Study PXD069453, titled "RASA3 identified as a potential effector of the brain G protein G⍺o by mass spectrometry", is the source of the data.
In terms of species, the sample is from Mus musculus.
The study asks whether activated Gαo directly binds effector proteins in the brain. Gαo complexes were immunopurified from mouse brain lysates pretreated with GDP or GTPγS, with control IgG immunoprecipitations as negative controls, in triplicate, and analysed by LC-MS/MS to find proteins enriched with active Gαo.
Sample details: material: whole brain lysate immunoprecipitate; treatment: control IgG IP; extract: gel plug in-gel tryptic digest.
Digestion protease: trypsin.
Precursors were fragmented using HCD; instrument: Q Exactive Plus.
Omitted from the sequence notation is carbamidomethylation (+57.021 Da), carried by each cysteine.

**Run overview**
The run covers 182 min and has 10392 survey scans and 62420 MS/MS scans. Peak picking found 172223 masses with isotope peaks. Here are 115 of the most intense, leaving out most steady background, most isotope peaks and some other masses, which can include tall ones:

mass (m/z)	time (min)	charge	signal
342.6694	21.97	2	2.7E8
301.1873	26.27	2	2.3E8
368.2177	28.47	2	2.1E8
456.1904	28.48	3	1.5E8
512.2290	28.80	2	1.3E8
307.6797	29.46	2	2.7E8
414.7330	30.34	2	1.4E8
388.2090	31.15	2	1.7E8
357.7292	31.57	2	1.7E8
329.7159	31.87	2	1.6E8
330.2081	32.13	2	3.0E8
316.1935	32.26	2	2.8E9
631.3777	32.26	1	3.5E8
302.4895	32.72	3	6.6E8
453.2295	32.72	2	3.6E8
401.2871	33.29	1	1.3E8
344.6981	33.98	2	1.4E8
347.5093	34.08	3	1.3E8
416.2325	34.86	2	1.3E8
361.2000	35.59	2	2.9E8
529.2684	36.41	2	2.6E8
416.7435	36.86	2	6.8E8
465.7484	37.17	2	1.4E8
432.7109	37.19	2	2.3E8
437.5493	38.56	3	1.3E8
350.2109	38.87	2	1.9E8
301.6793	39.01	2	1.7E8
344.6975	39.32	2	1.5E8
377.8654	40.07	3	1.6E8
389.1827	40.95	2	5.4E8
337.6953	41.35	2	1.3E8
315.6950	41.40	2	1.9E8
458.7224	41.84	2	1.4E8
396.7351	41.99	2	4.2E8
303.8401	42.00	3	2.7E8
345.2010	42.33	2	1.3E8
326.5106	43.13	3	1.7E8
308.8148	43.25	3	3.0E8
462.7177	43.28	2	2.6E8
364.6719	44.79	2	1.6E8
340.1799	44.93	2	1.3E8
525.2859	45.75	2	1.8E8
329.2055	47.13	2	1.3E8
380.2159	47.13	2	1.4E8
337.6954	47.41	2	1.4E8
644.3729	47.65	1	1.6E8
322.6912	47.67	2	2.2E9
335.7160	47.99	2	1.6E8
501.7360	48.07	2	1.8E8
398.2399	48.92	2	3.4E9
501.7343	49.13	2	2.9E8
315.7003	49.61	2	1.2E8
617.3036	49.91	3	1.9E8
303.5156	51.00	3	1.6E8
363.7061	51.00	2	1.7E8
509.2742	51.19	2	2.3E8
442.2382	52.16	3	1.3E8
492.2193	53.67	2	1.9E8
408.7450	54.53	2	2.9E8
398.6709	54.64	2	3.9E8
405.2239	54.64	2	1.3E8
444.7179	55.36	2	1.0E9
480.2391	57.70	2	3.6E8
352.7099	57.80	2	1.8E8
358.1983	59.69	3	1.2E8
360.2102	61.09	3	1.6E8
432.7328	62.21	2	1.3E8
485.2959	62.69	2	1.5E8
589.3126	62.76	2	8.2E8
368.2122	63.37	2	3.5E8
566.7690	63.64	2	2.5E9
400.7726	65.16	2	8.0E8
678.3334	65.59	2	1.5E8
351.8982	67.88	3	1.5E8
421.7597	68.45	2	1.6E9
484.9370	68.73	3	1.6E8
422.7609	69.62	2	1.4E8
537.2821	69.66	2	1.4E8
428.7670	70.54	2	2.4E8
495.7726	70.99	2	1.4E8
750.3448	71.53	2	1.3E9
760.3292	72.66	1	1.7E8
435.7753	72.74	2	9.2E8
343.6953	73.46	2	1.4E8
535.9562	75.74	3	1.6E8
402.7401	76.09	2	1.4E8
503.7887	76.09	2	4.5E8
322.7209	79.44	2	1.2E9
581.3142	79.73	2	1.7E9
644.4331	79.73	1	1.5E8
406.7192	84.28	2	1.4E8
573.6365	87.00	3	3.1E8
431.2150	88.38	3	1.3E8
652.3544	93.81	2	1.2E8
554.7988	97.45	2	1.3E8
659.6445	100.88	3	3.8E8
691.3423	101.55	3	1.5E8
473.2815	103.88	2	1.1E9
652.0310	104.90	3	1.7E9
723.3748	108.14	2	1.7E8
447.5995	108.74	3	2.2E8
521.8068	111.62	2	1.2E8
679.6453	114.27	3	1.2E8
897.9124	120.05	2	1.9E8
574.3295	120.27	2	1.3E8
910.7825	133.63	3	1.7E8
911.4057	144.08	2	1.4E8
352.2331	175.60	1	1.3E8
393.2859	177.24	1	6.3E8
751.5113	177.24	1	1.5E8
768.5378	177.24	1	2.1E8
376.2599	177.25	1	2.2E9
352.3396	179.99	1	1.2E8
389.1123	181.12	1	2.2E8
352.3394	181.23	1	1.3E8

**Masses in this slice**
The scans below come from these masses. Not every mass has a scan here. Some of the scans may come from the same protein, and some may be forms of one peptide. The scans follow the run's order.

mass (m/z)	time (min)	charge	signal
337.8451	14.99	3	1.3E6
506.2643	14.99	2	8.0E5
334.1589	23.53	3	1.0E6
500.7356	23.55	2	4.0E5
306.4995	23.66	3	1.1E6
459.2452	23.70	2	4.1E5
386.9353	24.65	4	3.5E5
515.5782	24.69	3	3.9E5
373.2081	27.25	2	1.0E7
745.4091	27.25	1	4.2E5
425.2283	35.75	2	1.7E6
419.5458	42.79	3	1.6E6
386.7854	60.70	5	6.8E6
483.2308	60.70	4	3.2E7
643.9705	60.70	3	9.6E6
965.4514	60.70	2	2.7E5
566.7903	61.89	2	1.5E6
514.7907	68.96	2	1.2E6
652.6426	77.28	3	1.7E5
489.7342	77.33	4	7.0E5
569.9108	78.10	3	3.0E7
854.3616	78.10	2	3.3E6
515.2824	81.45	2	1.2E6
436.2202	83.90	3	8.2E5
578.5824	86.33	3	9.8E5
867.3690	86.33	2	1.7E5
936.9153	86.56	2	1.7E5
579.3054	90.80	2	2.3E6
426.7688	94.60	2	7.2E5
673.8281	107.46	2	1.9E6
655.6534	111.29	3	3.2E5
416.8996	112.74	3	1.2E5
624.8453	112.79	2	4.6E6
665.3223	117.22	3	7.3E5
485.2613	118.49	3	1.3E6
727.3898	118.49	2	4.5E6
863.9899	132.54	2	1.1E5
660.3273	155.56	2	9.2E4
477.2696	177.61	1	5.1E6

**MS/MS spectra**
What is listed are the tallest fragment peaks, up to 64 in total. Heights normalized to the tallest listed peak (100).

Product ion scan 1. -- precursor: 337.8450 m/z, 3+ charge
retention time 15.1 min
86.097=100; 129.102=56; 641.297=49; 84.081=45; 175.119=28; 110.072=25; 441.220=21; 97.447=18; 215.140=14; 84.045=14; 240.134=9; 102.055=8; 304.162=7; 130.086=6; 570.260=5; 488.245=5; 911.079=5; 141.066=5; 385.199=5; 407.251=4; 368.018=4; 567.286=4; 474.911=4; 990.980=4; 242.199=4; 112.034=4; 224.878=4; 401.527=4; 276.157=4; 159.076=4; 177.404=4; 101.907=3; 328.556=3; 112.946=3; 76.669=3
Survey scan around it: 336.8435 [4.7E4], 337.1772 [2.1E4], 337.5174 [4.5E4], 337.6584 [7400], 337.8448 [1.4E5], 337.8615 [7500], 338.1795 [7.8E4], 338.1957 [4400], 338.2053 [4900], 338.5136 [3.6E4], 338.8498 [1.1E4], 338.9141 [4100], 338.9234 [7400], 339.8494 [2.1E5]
Suggested sequence: LEKAEHER [almost certain]
From: Spectrin beta chain, non-erythrocytic 1 (Sptbn1, Q62261)
Assigned peaks: Imm-E-H2O 84.05; Imm-K-NH3 84.08; Imm-L/I 86.10; Imm-E 102.06; Imm-H 110.07; y1 175.12; a2 215.14; y2 304.16; y6++ 385.20; y3 441.22; y4 570.26; y5 641.30

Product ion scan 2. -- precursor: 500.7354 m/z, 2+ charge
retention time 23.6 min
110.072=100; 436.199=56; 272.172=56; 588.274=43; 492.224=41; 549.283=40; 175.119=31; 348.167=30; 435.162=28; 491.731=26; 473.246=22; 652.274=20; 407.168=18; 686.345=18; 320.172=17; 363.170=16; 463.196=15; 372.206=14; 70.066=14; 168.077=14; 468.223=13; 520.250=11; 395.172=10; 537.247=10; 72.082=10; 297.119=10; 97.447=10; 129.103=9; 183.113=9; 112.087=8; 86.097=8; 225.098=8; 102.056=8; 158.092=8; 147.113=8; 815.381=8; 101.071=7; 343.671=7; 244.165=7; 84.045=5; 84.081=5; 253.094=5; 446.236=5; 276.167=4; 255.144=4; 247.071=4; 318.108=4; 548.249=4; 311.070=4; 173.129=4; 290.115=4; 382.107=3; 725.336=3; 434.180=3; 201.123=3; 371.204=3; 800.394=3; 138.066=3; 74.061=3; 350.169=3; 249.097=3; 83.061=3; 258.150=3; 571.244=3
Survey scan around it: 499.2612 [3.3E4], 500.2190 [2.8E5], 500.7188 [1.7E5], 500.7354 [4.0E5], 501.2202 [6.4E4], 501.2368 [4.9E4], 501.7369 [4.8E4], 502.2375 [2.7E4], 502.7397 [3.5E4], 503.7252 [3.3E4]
Suggested sequence: QGEHICTR [almost certain]
From: Actin-binding LIM protein 2 (Ablim2, Q8BL65)
Assigned peaks: Imm-T 74.06; Imm-E-H2O 84.05; Imm-L/I 86.10; a1 101.07; Imm-E 102.06; Imm-H 110.07; Imm-R-NH3 112.09; a2 158.09; b2-H2O 168.08; y1 175.12; y2 276.17; b3-H2O 297.12; y5++ 343.67; b4-H2O 434.18; b4-NH3 435.16; y3 436.20; prec-H2O++ 491.73; prec-NH3++ 492.22; b5-NH3 548.25; y4 549.28; y5 686.35; y6 815.38

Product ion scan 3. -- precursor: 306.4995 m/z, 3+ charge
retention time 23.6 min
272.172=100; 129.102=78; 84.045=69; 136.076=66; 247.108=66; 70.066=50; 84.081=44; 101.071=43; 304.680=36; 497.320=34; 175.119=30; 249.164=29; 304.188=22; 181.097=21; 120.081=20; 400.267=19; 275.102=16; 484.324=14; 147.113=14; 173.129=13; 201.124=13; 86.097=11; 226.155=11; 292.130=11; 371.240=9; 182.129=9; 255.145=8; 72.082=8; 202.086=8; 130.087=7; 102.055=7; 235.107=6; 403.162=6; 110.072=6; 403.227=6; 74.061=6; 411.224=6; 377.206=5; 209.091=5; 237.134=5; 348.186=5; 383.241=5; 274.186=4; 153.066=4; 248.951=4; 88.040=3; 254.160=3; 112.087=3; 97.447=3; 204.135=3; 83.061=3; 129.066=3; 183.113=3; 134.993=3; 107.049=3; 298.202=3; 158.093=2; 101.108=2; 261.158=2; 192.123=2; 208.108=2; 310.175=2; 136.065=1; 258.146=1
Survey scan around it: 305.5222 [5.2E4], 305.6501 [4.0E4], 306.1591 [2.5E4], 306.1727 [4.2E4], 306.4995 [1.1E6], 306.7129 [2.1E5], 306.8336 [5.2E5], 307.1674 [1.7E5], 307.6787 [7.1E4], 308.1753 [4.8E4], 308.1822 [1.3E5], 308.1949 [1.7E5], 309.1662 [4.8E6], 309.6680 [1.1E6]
Suggested sequence: EYQPKPR [almost certain]
From: Endophilin-A1 (Sh3gl2, Q62420)
Assigned peaks: Imm-P 70.07; Imm-E-H2O 84.05; Imm-K-NH3 84.08; Imm-Q 101.07; Imm-K 101.11; a1 102.06; Imm-R-NH3 112.09; Imm-Y 136.08; y1-NH3 158.09; y1 175.12; y3-NH3++ 192.12; internal PK 226.16; y4++ 249.16; y2-H2O 254.16; y2-NH3 255.15; y2 272.17; b2-H2O 275.10; internal YQ 292.13; y5-NH3++ 304.68; y3-NH3 383.24; y3 400.27; b3-H2O 403.16; y4 497.32

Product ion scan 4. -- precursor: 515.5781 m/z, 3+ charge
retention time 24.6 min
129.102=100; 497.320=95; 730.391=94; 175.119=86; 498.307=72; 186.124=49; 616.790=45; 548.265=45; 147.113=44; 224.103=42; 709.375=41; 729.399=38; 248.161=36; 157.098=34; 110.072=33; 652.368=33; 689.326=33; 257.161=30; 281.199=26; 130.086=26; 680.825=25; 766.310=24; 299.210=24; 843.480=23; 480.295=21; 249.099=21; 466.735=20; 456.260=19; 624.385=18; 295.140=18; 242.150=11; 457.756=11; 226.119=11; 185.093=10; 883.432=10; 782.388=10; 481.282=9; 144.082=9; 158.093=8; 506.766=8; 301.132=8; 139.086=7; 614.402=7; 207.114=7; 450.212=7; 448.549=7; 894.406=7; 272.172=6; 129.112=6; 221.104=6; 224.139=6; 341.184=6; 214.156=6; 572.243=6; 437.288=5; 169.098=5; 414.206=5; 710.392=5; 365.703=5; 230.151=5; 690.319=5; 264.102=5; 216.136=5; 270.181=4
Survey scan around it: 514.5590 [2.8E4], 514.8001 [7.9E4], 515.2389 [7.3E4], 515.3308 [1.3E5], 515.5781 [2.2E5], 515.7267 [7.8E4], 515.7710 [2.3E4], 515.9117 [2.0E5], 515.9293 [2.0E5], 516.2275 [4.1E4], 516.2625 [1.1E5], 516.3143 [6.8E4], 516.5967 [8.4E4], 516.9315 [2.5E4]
Suggested sequence: SPQHYSRPGSESGR [highly likely]
From: Actin-binding LIM protein 2 (Ablim2, Q8BL65)
Assigned peaks: Imm-H 110.07; a2 157.10; y1-NH3 158.09; y1 175.12; b2 185.09; b3-H2O 295.14; b4 450.21; y9++ 466.74; y10++ 548.27; y11++ 616.79; y12++ 680.83; y7 689.33

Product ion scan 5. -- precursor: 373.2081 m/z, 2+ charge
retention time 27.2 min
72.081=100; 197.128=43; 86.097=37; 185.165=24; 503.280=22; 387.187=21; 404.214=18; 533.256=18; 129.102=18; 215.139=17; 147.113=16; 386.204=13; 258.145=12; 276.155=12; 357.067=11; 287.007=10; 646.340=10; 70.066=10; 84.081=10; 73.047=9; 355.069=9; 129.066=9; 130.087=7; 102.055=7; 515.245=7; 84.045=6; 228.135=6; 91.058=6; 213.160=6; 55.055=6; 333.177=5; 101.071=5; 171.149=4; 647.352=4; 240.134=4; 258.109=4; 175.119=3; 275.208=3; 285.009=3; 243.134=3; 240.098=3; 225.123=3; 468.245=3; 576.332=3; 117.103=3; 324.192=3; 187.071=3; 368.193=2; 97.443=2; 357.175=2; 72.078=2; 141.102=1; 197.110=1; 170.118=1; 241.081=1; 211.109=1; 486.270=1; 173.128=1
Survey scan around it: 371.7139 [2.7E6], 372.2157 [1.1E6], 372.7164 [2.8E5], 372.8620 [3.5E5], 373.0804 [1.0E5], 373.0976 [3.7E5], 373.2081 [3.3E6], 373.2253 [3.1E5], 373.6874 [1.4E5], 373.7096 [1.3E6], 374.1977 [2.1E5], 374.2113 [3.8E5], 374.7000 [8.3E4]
Suggested sequence: VLEAGEK [almost certain]
From: Actin-binding LIM protein 2 (Ablim2, Q8BL65)
Assigned peaks: Imm-V 72.08; Imm-E-H2O 84.05; Imm-K-NH3 84.08; Imm-L/I 86.10; internal AG-CO 101.07; Imm-E 102.06; internal AG 129.07; y1-H2O 129.10; y1-NH3 130.09; y1 147.11; a2 185.17; internal GE 187.07; b2 213.16; internal LE-CO 215.14; internal LE-H2O 225.12; internal EAG-H2O 240.10; internal LE 243.13; internal EAG 258.11; y2-H2O 258.15; y2 276.16; b3-H2O 324.19; y3 333.18; y4-H2O 386.20; y4-NH3 387.19; y4 404.21; y5-H2O 515.25; y5 533.26; y6 646.34

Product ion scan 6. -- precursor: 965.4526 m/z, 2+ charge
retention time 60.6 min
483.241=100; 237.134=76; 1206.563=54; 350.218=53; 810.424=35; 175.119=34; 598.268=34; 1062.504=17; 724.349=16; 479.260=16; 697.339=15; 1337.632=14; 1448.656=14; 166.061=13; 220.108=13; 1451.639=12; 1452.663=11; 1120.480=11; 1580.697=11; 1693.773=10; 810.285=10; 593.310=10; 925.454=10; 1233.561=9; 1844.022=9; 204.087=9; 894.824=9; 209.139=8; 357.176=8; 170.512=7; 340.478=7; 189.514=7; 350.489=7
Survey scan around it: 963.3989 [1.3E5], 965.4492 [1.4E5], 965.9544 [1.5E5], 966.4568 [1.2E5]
Suggested sequence: VHLENMGSHDIVDGNHR [almost certain]
From: Spectrin beta chain, non-erythrocytic 1 (Sptbn1, Q62261) (or a close relative)
Assigned peaks: y1 175.12; a2 209.14; b2 237.13; b3 350.22; internal LEN 357.18; b4 479.26; y4 483.24; b5 593.31; y5 598.27; y6 697.34; b6 724.35; y7 810.42; y8 925.45; y9 1062.50; b10 1120.48; y11 1206.56; b11 1233.56; y13 1451.64; y14 1580.70; y15 1693.77

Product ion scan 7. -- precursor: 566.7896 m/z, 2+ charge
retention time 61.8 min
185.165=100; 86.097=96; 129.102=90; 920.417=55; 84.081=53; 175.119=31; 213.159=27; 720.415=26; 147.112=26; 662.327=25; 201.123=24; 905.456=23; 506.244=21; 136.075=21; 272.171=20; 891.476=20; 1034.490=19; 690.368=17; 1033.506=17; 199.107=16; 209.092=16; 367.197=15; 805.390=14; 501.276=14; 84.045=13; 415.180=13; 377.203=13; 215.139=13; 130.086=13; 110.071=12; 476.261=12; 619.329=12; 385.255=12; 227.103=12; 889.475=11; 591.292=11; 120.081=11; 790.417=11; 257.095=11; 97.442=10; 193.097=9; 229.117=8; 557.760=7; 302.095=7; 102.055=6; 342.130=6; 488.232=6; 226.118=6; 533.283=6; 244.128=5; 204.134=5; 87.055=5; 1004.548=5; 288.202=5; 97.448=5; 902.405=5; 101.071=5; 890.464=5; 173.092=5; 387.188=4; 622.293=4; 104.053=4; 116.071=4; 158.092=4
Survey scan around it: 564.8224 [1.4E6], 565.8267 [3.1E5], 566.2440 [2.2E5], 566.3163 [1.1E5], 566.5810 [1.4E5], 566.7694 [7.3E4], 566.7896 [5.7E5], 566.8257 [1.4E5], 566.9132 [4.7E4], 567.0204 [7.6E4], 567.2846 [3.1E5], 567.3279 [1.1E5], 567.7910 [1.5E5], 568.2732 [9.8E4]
Suggested sequence: VLDN[Deamidated]AIETEK [almost certain]
From: Spectrin beta chain, non-erythrocytic 1 (Sptbn1, Q62261)
Assigned peaks: Imm-E-H2O 84.05; Imm-K-NH3 84.08; Imm-L/I 86.10; Imm-E 102.06; y1-H2O 129.10; y1-NH3 130.09; y1 147.11; a2 185.17; b2 213.16; internal DN[Deamidated]A 302.10; y3 377.20; internal LDN[Deamidated]A 415.18; y4-H2O 488.23; y4 506.24; y5 619.33; y6 690.37; y7 805.39; y8-H2O 902.41; y8 920.42; y9 1033.51

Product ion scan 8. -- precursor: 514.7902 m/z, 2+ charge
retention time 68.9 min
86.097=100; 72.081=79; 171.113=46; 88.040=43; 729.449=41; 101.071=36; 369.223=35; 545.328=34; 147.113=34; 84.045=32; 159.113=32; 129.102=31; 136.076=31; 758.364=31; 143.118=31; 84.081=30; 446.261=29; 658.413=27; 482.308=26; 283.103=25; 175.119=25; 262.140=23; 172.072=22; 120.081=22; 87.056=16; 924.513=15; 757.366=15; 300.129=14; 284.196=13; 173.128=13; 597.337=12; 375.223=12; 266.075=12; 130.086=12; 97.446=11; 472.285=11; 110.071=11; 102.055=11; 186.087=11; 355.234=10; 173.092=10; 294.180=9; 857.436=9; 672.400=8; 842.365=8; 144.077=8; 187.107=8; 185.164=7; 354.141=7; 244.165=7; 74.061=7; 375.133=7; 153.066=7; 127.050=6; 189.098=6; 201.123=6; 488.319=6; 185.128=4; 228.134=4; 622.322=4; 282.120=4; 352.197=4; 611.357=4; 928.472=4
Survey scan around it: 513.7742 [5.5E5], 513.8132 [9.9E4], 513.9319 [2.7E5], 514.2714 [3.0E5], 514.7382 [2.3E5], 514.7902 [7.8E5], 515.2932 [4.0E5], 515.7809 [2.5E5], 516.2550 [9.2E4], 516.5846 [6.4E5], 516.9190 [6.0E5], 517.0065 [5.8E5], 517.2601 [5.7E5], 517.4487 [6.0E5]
Suggested sequence: NGQALVALDK [almost certain]
From: Actin-binding LIM protein 2 (Ablim2, Q8BL65)
Assigned peaks: Imm-V 72.08; Imm-Q-NH3 84.05; Imm-K-NH3 84.08; Imm-L/I 86.10; a1 87.06; Imm-D 88.04; Imm-Q 101.07; y1-H2O 129.10; y1-NH3 130.09; internal VA-CO 143.12; a2 144.08; y1 147.11; internal VA 171.11; b2 172.07; internal AL 185.13; internal GQ 186.09; y2 262.14; b3-H2O 282.12; b3-NH3 283.10; internal ALV 284.20; b3 300.13; b4-NH3 354.14; internal ALVA 355.23; y3 375.22; y4 446.26; y5 545.33; y6 658.41; y7 729.45

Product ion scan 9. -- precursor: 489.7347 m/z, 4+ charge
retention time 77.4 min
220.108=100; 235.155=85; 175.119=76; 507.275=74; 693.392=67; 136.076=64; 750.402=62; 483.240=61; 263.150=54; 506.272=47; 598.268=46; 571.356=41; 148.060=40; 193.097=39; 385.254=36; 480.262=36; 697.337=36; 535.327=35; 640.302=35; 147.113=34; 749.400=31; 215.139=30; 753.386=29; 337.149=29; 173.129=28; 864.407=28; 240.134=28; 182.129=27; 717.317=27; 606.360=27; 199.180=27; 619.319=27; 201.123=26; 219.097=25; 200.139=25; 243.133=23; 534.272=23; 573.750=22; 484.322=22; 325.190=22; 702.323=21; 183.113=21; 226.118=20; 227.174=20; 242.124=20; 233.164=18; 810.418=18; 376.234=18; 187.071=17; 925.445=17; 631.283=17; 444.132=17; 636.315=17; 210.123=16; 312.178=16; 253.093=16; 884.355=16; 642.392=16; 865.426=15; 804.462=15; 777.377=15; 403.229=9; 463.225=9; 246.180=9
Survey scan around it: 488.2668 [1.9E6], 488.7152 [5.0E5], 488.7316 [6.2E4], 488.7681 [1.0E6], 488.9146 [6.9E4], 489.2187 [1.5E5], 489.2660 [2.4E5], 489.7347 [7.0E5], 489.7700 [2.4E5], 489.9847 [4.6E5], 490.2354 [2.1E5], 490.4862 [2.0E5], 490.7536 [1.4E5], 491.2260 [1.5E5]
Against scan 6, this peptide measures about 26.02 Da heavier. The peaks in common include scan 6's y1, y4, y5, y6, y7 and y8. Moved by the same mass: that scan's b2 to 263.15, b3 to 376.23, b5 to 619.32.
Suggested sequence: [Delta:H(2)C(2)]-VHLENMGSHDIVDGNHR [highly likely]
From: Spectrin beta chain, non-erythrocytic 1 (Sptbn1, Q62261) (or a close relative)
Assigned peaks: y1 175.12; a2 235.16; y4++ 242.12; b2 263.15; y2 312.18; b3 376.23; y8++ 463.23; y4 483.24; b10++ 573.75; y5 598.27; b5 619.32; y6 697.34; y13-H2O++ 717.32; y7 810.42; y8 925.45

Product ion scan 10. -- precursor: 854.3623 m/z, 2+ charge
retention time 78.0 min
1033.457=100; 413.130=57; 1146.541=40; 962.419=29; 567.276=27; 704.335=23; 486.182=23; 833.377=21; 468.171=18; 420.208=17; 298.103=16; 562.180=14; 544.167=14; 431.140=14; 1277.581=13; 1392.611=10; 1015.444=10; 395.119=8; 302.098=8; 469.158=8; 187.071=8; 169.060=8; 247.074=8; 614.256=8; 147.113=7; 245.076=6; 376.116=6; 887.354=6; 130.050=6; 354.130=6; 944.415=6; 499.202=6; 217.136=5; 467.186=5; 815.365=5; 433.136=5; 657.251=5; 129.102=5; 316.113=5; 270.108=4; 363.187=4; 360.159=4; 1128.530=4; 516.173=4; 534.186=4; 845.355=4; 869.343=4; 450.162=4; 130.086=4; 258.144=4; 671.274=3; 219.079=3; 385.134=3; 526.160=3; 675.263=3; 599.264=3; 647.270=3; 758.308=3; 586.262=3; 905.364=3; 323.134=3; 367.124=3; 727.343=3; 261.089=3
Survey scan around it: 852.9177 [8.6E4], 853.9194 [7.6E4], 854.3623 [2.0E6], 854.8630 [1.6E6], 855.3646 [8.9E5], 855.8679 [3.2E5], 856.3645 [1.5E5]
Suggested sequence: EGEDMIAEEHFGSEK [almost certain]
From: Spectrin beta chain, non-erythrocytic 1 (Sptbn1, Q62261)
Assigned peaks: y1-H2O 129.10; y1-NH3 130.09; y1 147.11; b2-H2O 169.06; b2 187.07; internal DM-CO 219.08; internal ED 245.08; internal DM 247.07; y2-H2O 258.14; b3-H2O 298.10; internal GED 302.10; b3 316.11; internal DMI 360.16; y3 363.19; internal EDM 376.12; b4-H2O 413.13; y4 420.21; b4 431.14; internal GEDM 433.14; internal AEEH 467.19; a5 534.19; b5-H2O 544.17; b5 562.18; y5 567.28; a6 647.27; b6-H2O 657.25; b6 675.26; y6 704.34; y7-H2O 815.37; y7 833.38; prec-H2O++ 845.36; y8-H2O 944.42; y8 962.42; y9-H2O 1015.44; y9 1033.46; y10-H2O 1128.53; y10 1146.54; y11 1277.58; y12 1392.61

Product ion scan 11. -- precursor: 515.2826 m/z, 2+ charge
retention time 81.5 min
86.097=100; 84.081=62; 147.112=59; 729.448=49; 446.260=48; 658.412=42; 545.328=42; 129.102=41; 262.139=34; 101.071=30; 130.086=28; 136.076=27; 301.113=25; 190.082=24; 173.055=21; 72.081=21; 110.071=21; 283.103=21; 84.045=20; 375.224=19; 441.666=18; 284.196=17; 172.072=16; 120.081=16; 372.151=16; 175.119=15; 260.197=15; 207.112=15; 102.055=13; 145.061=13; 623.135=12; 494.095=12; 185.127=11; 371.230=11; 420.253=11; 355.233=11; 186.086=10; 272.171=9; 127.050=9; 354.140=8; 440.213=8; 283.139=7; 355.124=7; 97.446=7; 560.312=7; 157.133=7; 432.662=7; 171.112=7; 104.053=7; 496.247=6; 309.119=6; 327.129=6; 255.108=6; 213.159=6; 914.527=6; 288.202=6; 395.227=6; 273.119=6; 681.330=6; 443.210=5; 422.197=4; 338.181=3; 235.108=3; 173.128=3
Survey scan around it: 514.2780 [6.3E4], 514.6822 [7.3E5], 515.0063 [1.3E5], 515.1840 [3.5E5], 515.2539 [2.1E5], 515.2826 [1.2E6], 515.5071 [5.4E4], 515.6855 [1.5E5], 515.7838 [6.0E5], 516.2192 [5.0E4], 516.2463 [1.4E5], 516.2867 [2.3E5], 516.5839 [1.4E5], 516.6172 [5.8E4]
Compared with scan 8, this peptide measures about 0.98 Da heavier. Recurring here: that scan's y1, y2, y3, y4, y5, y6 and y7. Moved by the same mass: scan 8's b2 to 173.06, b3 to 301.11.
Suggested sequence: N[Deamidated]GQALVALDK [almost certain]
From: Actin-binding LIM protein 2 (Ablim2, Q8BL65)
Assigned peaks: Imm-V 72.08; Imm-Q-NH3 84.05; Imm-K-NH3 84.08; Imm-L/I 86.10; Imm-Q 101.07; y1-H2O 129.10; y1-NH3 130.09; a2 145.06; y1 147.11; internal AL-CO 157.13; internal VA 171.11; b2 173.06; internal AL 185.13; internal GQ 186.09; internal LV 213.16; y2 262.14; a3 273.12; b3-H2O 283.10; internal ALV 284.20; b3 301.11; b4-H2O 354.14; b4-NH3 355.12; internal ALVA 355.23; b4 372.15; y3 375.22; y8-H2O++ 420.25; y4 446.26; y5 545.33; y6 658.41; y7 729.45; y9 914.53

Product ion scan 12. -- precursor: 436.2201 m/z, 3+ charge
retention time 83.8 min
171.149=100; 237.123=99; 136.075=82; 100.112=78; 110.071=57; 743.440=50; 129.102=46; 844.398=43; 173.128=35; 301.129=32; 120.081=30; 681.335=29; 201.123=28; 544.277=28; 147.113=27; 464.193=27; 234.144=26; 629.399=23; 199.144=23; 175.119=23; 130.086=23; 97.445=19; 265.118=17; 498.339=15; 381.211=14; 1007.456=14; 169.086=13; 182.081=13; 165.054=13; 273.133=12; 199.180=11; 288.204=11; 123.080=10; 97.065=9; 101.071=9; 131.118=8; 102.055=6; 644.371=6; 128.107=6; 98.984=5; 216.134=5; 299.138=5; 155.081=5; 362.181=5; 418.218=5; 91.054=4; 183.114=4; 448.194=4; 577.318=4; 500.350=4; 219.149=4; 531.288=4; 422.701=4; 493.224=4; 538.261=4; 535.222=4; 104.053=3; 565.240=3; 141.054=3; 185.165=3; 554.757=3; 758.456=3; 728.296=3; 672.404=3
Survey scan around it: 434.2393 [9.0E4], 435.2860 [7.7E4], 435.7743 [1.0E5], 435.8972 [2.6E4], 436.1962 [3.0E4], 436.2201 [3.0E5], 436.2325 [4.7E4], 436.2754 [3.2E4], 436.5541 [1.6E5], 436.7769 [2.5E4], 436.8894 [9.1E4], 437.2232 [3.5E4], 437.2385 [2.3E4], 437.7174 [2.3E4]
Suggested sequence: VVTYYHYFSK [almost certain]
From: Spectrin beta chain, non-erythrocytic 1 (Sptbn1, Q62261)
Assigned peaks: Imm-H 110.07; Imm-F 120.08; y1-H2O 129.10; y1-NH3 130.09; Imm-Y 136.08; y1 147.11; a2 171.15; internal VT-CO 173.13; internal VT-H2O 183.11; b2 199.14; internal VT 201.12; y2-H2O 216.13; y2 234.14; internal TY-CO 237.12; internal TY 265.12; internal YH-CO 273.13; internal YH 301.13; y3 381.21; y6++ 422.70; internal HYF 448.19; internal YYH 464.19; y4 544.28; y8++ 554.76; internal TYYH 565.24; y5 681.34; y6 844.40; y7 1007.46

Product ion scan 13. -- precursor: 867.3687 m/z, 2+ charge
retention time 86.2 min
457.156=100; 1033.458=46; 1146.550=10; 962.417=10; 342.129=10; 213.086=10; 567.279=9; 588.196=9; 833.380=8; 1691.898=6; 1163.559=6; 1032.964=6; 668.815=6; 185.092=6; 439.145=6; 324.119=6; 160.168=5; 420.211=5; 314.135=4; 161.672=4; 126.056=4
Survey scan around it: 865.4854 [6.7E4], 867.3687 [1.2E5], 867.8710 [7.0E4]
Against scan 10, the neutral mass is about 26.01 Da heavier. The peaks in common include scan 10's y4, y5, y7, y8, y9 and y10. Shifted by that mass: that scan's b2 to 213.09, b3 to 342.13, b4 to 457.16, b5 to 588.20.
Suggested sequence: [Delta:H(2)C(2)]-EGEDMIAEEHFGSEK [highly likely]
From: Spectrin beta chain, non-erythrocytic 1 (Sptbn1, Q62261)
Assigned peaks: a2 185.09; b2 213.09; a3 314.14; b3-H2O 324.12; b3 342.13; y4 420.21; b4-H2O 439.15; b4 457.16; y5 567.28; b5 588.20; y7 833.38; y8 962.42; y9 1033.46; y10 1146.55

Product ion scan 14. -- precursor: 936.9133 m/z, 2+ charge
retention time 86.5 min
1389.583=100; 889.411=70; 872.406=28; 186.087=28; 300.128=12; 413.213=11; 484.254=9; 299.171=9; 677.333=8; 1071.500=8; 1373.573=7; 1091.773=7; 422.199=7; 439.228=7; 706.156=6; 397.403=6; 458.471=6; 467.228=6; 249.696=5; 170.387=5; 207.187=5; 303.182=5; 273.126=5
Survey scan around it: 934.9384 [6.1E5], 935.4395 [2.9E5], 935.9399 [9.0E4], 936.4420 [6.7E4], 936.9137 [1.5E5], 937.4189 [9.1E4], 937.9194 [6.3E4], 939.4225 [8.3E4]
Suggested sequence: NANLAPCGADPDASWGTR [highly likely]
From: Actin-binding LIM protein 2 (Ablim2, Q8BL65)
Assigned peaks: b2 186.09; internal ANL 299.17; b3 300.13; b4 413.21; b5-NH3 467.23; b5 484.25; y6 677.33; y8 889.41; y13 1389.58

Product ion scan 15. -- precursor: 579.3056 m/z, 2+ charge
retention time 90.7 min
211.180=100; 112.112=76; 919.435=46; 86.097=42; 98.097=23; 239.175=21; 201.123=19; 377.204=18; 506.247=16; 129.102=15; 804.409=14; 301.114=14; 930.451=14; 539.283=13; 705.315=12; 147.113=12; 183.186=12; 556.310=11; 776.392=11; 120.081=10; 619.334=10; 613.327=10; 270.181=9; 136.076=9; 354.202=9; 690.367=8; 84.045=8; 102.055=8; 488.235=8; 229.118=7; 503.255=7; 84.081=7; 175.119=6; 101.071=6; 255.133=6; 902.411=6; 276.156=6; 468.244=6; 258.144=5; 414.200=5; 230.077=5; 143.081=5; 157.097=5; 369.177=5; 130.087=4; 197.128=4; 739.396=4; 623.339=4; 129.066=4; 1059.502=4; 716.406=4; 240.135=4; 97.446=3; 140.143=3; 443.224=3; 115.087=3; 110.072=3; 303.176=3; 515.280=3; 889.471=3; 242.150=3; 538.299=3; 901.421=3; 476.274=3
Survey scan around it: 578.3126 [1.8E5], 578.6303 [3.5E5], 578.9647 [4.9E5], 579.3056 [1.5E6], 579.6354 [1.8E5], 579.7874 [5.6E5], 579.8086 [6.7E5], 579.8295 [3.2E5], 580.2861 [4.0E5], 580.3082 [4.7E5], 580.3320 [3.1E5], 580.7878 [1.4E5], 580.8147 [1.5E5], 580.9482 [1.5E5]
Against scan 7, this peptide measures about 25.03 Da heavier. Recurring here: that scan's y1, y3, y4, y5 and y6.
Suggested sequence: [Delta:H(2)C(2)]-VLDNAIETEK [more likely than not]
From: Spectrin beta chain, non-erythrocytic 1 (Sptbn1, Q62261), if the peptide is right
Assigned peaks: Imm-E-H2O 84.05; Imm-K-NH3 84.08; Imm-L/I 86.10; a1 98.10; Imm-E 102.06; y1-H2O 129.10; y1-NH3 130.09; y1 147.11; internal LD-CO 201.12; a2 211.18; internal LD 229.12; internal DN 230.08; b2 239.18; y2-H2O 258.14; y2 276.16; internal DNA 301.11; b3 354.20; y3 377.20; internal LDNA 414.20; b4 468.24; y4-H2O 488.24; y4 506.25; b5 539.28; y5 619.33; y6 690.37; y7 804.41; y8-H2O 901.42; y8-NH3 902.41; y8 919.44

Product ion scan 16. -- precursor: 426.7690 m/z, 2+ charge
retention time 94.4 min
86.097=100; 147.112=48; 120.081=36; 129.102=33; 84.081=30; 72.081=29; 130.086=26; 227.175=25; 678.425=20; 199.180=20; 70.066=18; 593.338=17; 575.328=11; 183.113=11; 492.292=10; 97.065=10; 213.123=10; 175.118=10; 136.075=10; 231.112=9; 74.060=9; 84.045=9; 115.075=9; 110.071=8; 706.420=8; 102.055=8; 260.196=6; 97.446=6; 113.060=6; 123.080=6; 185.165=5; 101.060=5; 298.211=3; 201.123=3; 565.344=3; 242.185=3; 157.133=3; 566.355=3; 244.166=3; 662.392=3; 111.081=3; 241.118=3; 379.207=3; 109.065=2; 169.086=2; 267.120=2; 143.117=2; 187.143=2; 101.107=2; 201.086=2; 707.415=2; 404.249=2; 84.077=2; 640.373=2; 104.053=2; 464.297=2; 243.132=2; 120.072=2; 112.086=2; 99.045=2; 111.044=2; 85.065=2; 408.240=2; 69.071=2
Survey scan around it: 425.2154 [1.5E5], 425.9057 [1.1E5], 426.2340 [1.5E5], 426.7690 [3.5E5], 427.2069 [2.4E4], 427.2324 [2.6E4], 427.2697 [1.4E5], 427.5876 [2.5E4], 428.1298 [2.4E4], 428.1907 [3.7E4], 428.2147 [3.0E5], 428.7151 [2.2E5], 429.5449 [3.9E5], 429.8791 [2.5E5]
Suggested sequence: unidentified

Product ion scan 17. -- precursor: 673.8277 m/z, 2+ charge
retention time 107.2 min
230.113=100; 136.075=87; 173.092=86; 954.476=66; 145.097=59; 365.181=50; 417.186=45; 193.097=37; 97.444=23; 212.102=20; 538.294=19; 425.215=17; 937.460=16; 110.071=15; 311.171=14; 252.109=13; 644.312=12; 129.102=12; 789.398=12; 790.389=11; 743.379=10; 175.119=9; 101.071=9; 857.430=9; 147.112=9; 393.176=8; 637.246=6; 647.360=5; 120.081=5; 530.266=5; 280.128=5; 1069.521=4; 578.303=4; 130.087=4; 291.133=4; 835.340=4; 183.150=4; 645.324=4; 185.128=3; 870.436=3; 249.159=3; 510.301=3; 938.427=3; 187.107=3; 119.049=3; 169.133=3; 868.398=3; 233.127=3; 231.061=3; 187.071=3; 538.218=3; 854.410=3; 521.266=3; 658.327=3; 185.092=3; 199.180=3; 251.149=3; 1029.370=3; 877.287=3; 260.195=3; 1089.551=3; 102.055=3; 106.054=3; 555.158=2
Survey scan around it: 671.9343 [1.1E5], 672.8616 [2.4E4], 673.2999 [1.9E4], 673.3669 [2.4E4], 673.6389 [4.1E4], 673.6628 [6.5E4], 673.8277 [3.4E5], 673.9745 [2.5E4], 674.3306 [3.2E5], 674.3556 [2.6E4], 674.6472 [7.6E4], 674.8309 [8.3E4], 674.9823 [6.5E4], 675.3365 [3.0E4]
Suggested sequence: TAGYPNVNIHNF [almost certain]
From: Spectrin beta chain, non-erythrocytic 1 (Sptbn1, Q62261)
Assigned peaks: Imm-H 110.07; Imm-F 120.08; Imm-Y 136.08; a2 145.10; b2 173.09; b3-H2O 212.10; b3 230.11; internal IH 251.15; internal HN 252.11; y2 280.13; internal PNV 311.17; a4 365.18; b4 393.18; y3 417.19; internal PNVN 425.22; y4 530.27; internal PNVNI 538.29; y5 644.31; y6 743.38; y7 857.43; y8-NH3 937.46; y8 954.48

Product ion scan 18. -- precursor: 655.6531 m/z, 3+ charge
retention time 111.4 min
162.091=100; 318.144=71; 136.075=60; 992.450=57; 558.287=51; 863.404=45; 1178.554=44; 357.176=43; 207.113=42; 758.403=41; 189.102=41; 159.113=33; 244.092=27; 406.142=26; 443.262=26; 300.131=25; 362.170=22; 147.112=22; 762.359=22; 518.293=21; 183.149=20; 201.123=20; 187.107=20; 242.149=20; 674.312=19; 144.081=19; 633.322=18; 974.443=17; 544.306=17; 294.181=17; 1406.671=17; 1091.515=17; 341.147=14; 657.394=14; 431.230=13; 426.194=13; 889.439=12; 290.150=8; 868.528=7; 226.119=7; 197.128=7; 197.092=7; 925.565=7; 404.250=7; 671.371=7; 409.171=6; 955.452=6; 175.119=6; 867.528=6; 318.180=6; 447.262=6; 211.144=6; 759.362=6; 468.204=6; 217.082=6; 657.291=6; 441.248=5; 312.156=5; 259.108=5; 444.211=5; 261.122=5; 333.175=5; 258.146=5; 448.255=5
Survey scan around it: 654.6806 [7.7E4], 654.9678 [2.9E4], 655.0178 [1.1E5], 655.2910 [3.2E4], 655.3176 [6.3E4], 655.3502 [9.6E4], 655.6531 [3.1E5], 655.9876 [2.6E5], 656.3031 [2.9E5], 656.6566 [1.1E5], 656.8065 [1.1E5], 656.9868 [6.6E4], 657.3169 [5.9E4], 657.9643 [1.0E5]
Suggested sequence: [Acetyl]-FQIQDISVETEDNKEK [highly likely]
From: Spectrin beta chain, non-erythrocytic 1 (Sptbn1, Q62261)
Assigned peaks: y1 147.11; internal SV-CO 159.11; a1 162.09; internal SV 187.11; internal IS 201.12; internal QI 242.15; internal QD 244.09; y2-H2O 258.15; a2 290.15; b2-H2O 300.13; b2 318.14; internal IQD 357.18; y3 404.25; b3 431.23; internal QDIS 444.21; y4 518.29; y5 633.32; b5-NH3 657.29; b5 674.31; y6 762.36; y7 863.40; y8-H2O 974.44; y8 992.45; y9 1091.52; y10 1178.55; y12 1406.67

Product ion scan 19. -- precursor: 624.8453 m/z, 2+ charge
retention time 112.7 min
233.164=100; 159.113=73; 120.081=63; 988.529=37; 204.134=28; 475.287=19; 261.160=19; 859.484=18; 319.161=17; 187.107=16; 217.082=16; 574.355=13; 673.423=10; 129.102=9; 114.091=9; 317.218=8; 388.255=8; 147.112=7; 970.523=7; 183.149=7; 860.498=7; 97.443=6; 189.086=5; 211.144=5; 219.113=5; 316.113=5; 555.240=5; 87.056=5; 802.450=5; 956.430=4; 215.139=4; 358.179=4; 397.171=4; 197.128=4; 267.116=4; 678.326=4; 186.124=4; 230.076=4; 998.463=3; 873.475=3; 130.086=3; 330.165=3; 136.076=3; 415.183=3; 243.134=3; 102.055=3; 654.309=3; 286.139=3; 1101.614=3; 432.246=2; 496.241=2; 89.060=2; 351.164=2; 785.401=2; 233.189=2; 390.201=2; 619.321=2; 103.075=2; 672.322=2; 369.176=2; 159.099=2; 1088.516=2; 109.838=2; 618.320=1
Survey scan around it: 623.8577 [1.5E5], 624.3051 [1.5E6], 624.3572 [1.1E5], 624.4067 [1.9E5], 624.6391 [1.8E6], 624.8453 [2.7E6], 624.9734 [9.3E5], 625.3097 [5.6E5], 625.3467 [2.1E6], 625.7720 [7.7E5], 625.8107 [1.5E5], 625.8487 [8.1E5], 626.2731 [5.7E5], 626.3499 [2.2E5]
Suggested sequence: FIEGEVVSALGK [almost certain]
From: Actin-binding LIM protein 2 (Ablim2, Q8BL65)
Assigned peaks: Imm-E 102.06; Imm-F 120.08; y1-H2O 129.10; y1-NH3 130.09; y1 147.11; y2-H2O 186.12; y2-NH3 187.11; y2 204.13; internal IE-CO 215.14; a2 233.16; internal IE 243.13; b2 261.16; internal GEV 286.14; internal EGE 316.11; y3 317.22; y4 388.26; b3 390.20; internal EGEV 415.18; y5 475.29; y6 574.36; y7 673.42; y9 859.48; y10-H2O 970.52; y10 988.53; y11 1101.61

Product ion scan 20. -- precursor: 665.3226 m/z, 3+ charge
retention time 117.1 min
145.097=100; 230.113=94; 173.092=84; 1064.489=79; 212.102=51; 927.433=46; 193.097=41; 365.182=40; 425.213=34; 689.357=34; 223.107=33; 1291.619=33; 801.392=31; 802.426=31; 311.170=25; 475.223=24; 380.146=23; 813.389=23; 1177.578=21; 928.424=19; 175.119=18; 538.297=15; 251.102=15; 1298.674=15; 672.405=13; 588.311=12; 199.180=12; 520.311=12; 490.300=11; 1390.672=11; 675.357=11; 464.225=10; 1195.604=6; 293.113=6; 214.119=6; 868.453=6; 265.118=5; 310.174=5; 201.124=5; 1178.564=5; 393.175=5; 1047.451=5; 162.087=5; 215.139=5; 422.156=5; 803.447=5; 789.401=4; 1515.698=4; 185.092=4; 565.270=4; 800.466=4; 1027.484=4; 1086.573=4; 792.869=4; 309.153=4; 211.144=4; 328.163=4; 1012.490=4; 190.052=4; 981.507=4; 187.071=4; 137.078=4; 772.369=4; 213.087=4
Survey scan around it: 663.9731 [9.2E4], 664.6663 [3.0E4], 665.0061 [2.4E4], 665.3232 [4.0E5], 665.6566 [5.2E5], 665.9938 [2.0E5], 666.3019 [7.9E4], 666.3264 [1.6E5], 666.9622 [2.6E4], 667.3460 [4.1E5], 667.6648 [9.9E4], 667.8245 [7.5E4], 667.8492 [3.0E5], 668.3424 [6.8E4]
Against scan 17, this peptide measures about 647.31 Da heavier. Recurring here: that scan's b2, b3 and b4. Shifted by that mass: scan 17's y2 to 927.43 (y7 here), y3 to 1064.49 (y8 here), y4 to 1177.58 (y9 here), y5 to 1291.62 (y10 here), y6 to 1390.67 (y11 here).
Suggested sequence: TAGYPNVNIHNFTTSW[Oxidation]R [more likely than not]
From: Spectrin beta chain, non-erythrocytic 1 (Sptbn1, Q62261), if the peptide is right
Assigned peaks: a2 145.10; b2 173.09; y1 175.12; b3-H2O 212.10; internal NV 214.12; b3 230.11; internal PNV 311.17; internal NVN 328.16; a4 365.18; b4 393.18; internal PNVN 425.21; y3 464.23; internal PNVNI 538.30; y4 565.27; internal PNVNIH 675.36; y13-NH3++ 792.87; y13++ 801.39; y6 813.39; y7 927.43; y8-NH3 1047.45; y8 1064.49; y9 1177.58; y10 1291.62; y11 1390.67

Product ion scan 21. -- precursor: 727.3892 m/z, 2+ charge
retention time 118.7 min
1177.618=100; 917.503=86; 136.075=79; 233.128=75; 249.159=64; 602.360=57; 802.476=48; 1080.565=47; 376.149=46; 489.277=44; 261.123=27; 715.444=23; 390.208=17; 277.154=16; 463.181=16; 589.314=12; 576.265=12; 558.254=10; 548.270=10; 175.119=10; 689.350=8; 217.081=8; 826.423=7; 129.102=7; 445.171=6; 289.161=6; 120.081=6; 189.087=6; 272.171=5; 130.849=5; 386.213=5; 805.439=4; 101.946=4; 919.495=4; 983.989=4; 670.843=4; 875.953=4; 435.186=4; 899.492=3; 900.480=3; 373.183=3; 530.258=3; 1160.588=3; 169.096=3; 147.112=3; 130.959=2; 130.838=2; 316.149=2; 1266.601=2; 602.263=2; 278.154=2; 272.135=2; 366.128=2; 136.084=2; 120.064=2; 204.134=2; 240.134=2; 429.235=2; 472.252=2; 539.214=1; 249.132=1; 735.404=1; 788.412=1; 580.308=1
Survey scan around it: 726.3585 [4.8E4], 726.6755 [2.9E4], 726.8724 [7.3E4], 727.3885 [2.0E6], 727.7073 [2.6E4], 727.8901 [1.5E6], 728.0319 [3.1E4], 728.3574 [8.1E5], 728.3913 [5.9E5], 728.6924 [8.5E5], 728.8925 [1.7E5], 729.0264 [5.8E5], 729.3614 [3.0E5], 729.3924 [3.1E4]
Suggested sequence: IYPYDSLIVTNR [almost certain]
From: Actin-binding LIM protein 2 (Ablim2, Q8BL65)
Assigned peaks: Imm-Y 136.08; y1 175.12; internal YP-CO 233.13; a2 249.16; internal YP 261.12; y2-NH3 272.14; b2 277.15; y2 289.16; internal DSL 316.15; internal YDS 366.13; y3-NH3 373.18; internal PYD 376.15; y3 390.21; internal DSLI 429.24; internal PYDS 463.18; y4-NH3 472.25; y4 489.28; internal YPYD 539.21; internal PYDSL 576.27; y10-H2O++ 580.31; y10++ 589.31; y5 602.36; y11++ 670.84; internal PYDSLI 689.35; y6 715.44; y7 802.48; y8-H2O 899.49; y8-NH3 900.48; y8 917.50; y9 1080.57; y10-NH3 1160.59; y10 1177.62

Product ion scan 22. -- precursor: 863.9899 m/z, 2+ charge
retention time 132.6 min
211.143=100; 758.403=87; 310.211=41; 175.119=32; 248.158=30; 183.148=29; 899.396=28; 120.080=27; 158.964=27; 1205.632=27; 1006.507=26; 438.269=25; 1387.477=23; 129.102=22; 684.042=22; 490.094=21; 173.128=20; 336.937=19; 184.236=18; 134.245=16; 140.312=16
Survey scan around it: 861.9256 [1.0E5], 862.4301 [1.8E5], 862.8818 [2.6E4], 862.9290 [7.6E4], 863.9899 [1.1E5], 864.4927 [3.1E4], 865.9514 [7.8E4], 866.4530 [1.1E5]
Suggested sequence: LVPLVQATFPENAVTK [more likely than not] / LPVLVQATFPENAVTK [less likely]
These differ by one swap of neighbours.
From: Ankyrin-1 (Ank1, Q02357), if the peptide is right
Assigned peaks under the best match: Imm-F 120.08; y1-H2O 129.10; y2 248.16; b3 310.21; internal PLVQ 438.27; y7 758.40; y9 1006.51; y11 1205.63

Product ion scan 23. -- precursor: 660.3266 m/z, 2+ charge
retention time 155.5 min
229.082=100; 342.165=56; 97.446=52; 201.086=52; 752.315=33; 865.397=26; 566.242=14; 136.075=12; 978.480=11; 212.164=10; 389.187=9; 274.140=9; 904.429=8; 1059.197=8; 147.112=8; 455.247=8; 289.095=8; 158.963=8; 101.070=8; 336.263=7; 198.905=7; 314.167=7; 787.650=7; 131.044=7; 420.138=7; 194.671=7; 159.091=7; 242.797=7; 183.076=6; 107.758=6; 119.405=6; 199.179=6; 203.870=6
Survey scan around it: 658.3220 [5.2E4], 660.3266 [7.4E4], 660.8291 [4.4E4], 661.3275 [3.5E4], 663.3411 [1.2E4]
Suggested sequence: [Acetyl]-DALLLWCQMK [highly likely]
From: Spectrin beta chain, non-erythrocytic 1 (Sptbn1, Q62261) (or a close relative)
Assigned peaks: Imm-Q 101.07; y1 147.11; Imm-W 159.09; a2 201.09; b2 229.08; internal CQ 289.10; a3 314.17; b3 342.17; y3-NH3 389.19; b4 455.25; y4 566.24; y5 752.32; y6 865.40; y7 978.48

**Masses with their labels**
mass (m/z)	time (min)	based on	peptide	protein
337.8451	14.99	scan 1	LEKAEHER	Sptbn1
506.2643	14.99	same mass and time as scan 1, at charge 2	LEKAEHER	Sptbn1
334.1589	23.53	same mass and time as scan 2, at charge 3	QGEHICTR	Ablim2
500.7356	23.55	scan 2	QGEHICTR	Ablim2
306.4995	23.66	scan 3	EYQPKPR	Sh3gl2
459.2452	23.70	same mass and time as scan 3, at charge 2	EYQPKPR	Sh3gl2
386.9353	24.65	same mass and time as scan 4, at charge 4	SPQHYSRPGSESGR	Ablim2
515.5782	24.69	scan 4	SPQHYSRPGSESGR	Ablim2
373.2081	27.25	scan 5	VLEAGEK	Ablim2
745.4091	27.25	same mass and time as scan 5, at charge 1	VLEAGEK	Ablim2
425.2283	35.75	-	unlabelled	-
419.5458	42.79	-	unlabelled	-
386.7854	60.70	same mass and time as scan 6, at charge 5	VHLENMGSHDIVDGNHR	Sptbn1 (or a close relative)
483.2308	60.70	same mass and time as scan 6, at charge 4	VHLENMGSHDIVDGNHR	Sptbn1 (or a close relative)
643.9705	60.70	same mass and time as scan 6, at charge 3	VHLENMGSHDIVDGNHR	Sptbn1 (or a close relative)
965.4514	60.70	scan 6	VHLENMGSHDIVDGNHR	Sptbn1 (or a close relative)
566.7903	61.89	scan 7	VLDN[Deamidated]AIETEK	Sptbn1
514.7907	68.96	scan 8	NGQALVALDK	Ablim2
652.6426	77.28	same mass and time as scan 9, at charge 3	[Delta:H(2)C(2)]-VHLENMGSHDIVDGNHR	Sptbn1 (or a close relative)
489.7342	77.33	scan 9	[Delta:H(2)C(2)]-VHLENMGSHDIVDGNHR	Sptbn1 (or a close relative)
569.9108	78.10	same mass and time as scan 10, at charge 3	EGEDMIAEEHFGSEK	Sptbn1
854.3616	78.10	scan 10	EGEDMIAEEHFGSEK	Sptbn1
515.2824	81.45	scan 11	N[Deamidated]GQALVALDK	Ablim2
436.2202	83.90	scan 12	VVTYYHYFSK	Sptbn1
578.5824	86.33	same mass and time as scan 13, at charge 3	[Delta:H(2)C(2)]-EGEDMIAEEHFGSEK	Sptbn1
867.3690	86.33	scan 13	[Delta:H(2)C(2)]-EGEDMIAEEHFGSEK	Sptbn1
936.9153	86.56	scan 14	NANLAPCGADPDASWGTR	Ablim2
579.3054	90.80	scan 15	[Delta:H(2)C(2)]-VLDNAIETEK (uncertain)	Sptbn1, if the peptide is right
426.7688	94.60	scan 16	unlabelled	-
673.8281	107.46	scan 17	TAGYPNVNIHNF	Sptbn1
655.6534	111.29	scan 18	[Acetyl]-FQIQDISVETEDNKEK	Sptbn1
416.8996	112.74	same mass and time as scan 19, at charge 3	FIEGEVVSALGK	Ablim2
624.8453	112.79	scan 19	FIEGEVVSALGK	Ablim2
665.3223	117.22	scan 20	TAGYPNVNIHNFTTSW[Oxidation]R (uncertain)	Sptbn1, if the peptide is right
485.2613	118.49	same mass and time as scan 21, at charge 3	IYPYDSLIVTNR	Ablim2
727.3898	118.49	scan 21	IYPYDSLIVTNR	Ablim2
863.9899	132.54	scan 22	LVPLVQATFPENAVTK (uncertain)	Ank1, if the peptide is right
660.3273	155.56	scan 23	[Acetyl]-DALLLWCQMK	Sptbn1 (or a close relative)
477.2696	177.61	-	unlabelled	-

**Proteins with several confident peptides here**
- Scans 1, 6, 7, 9, 10, 12, 13, 17, 18 and 23: 8 peptides of Spectrin beta chain, non-erythrocytic 1 (Sptbn1, Q62261). These scans cover residues 128-144, 157-172, 177-198, 270-279, 293-302, 399-406 and 700-714 of its 2363 residues. 2 of the peptides could also come from a close relative. Scans 15 and 20 may belong here too.
- Scans 2, 4, 5, 8, 11, 14, 19 and 21: 7 peptides of Actin-binding LIM protein 2 (Ablim2, Q8BL65). These scans cover residues 66-73, 89-100, 162-171, 223-229, 383-396, 528-545 and 549-560 of its 612 residues.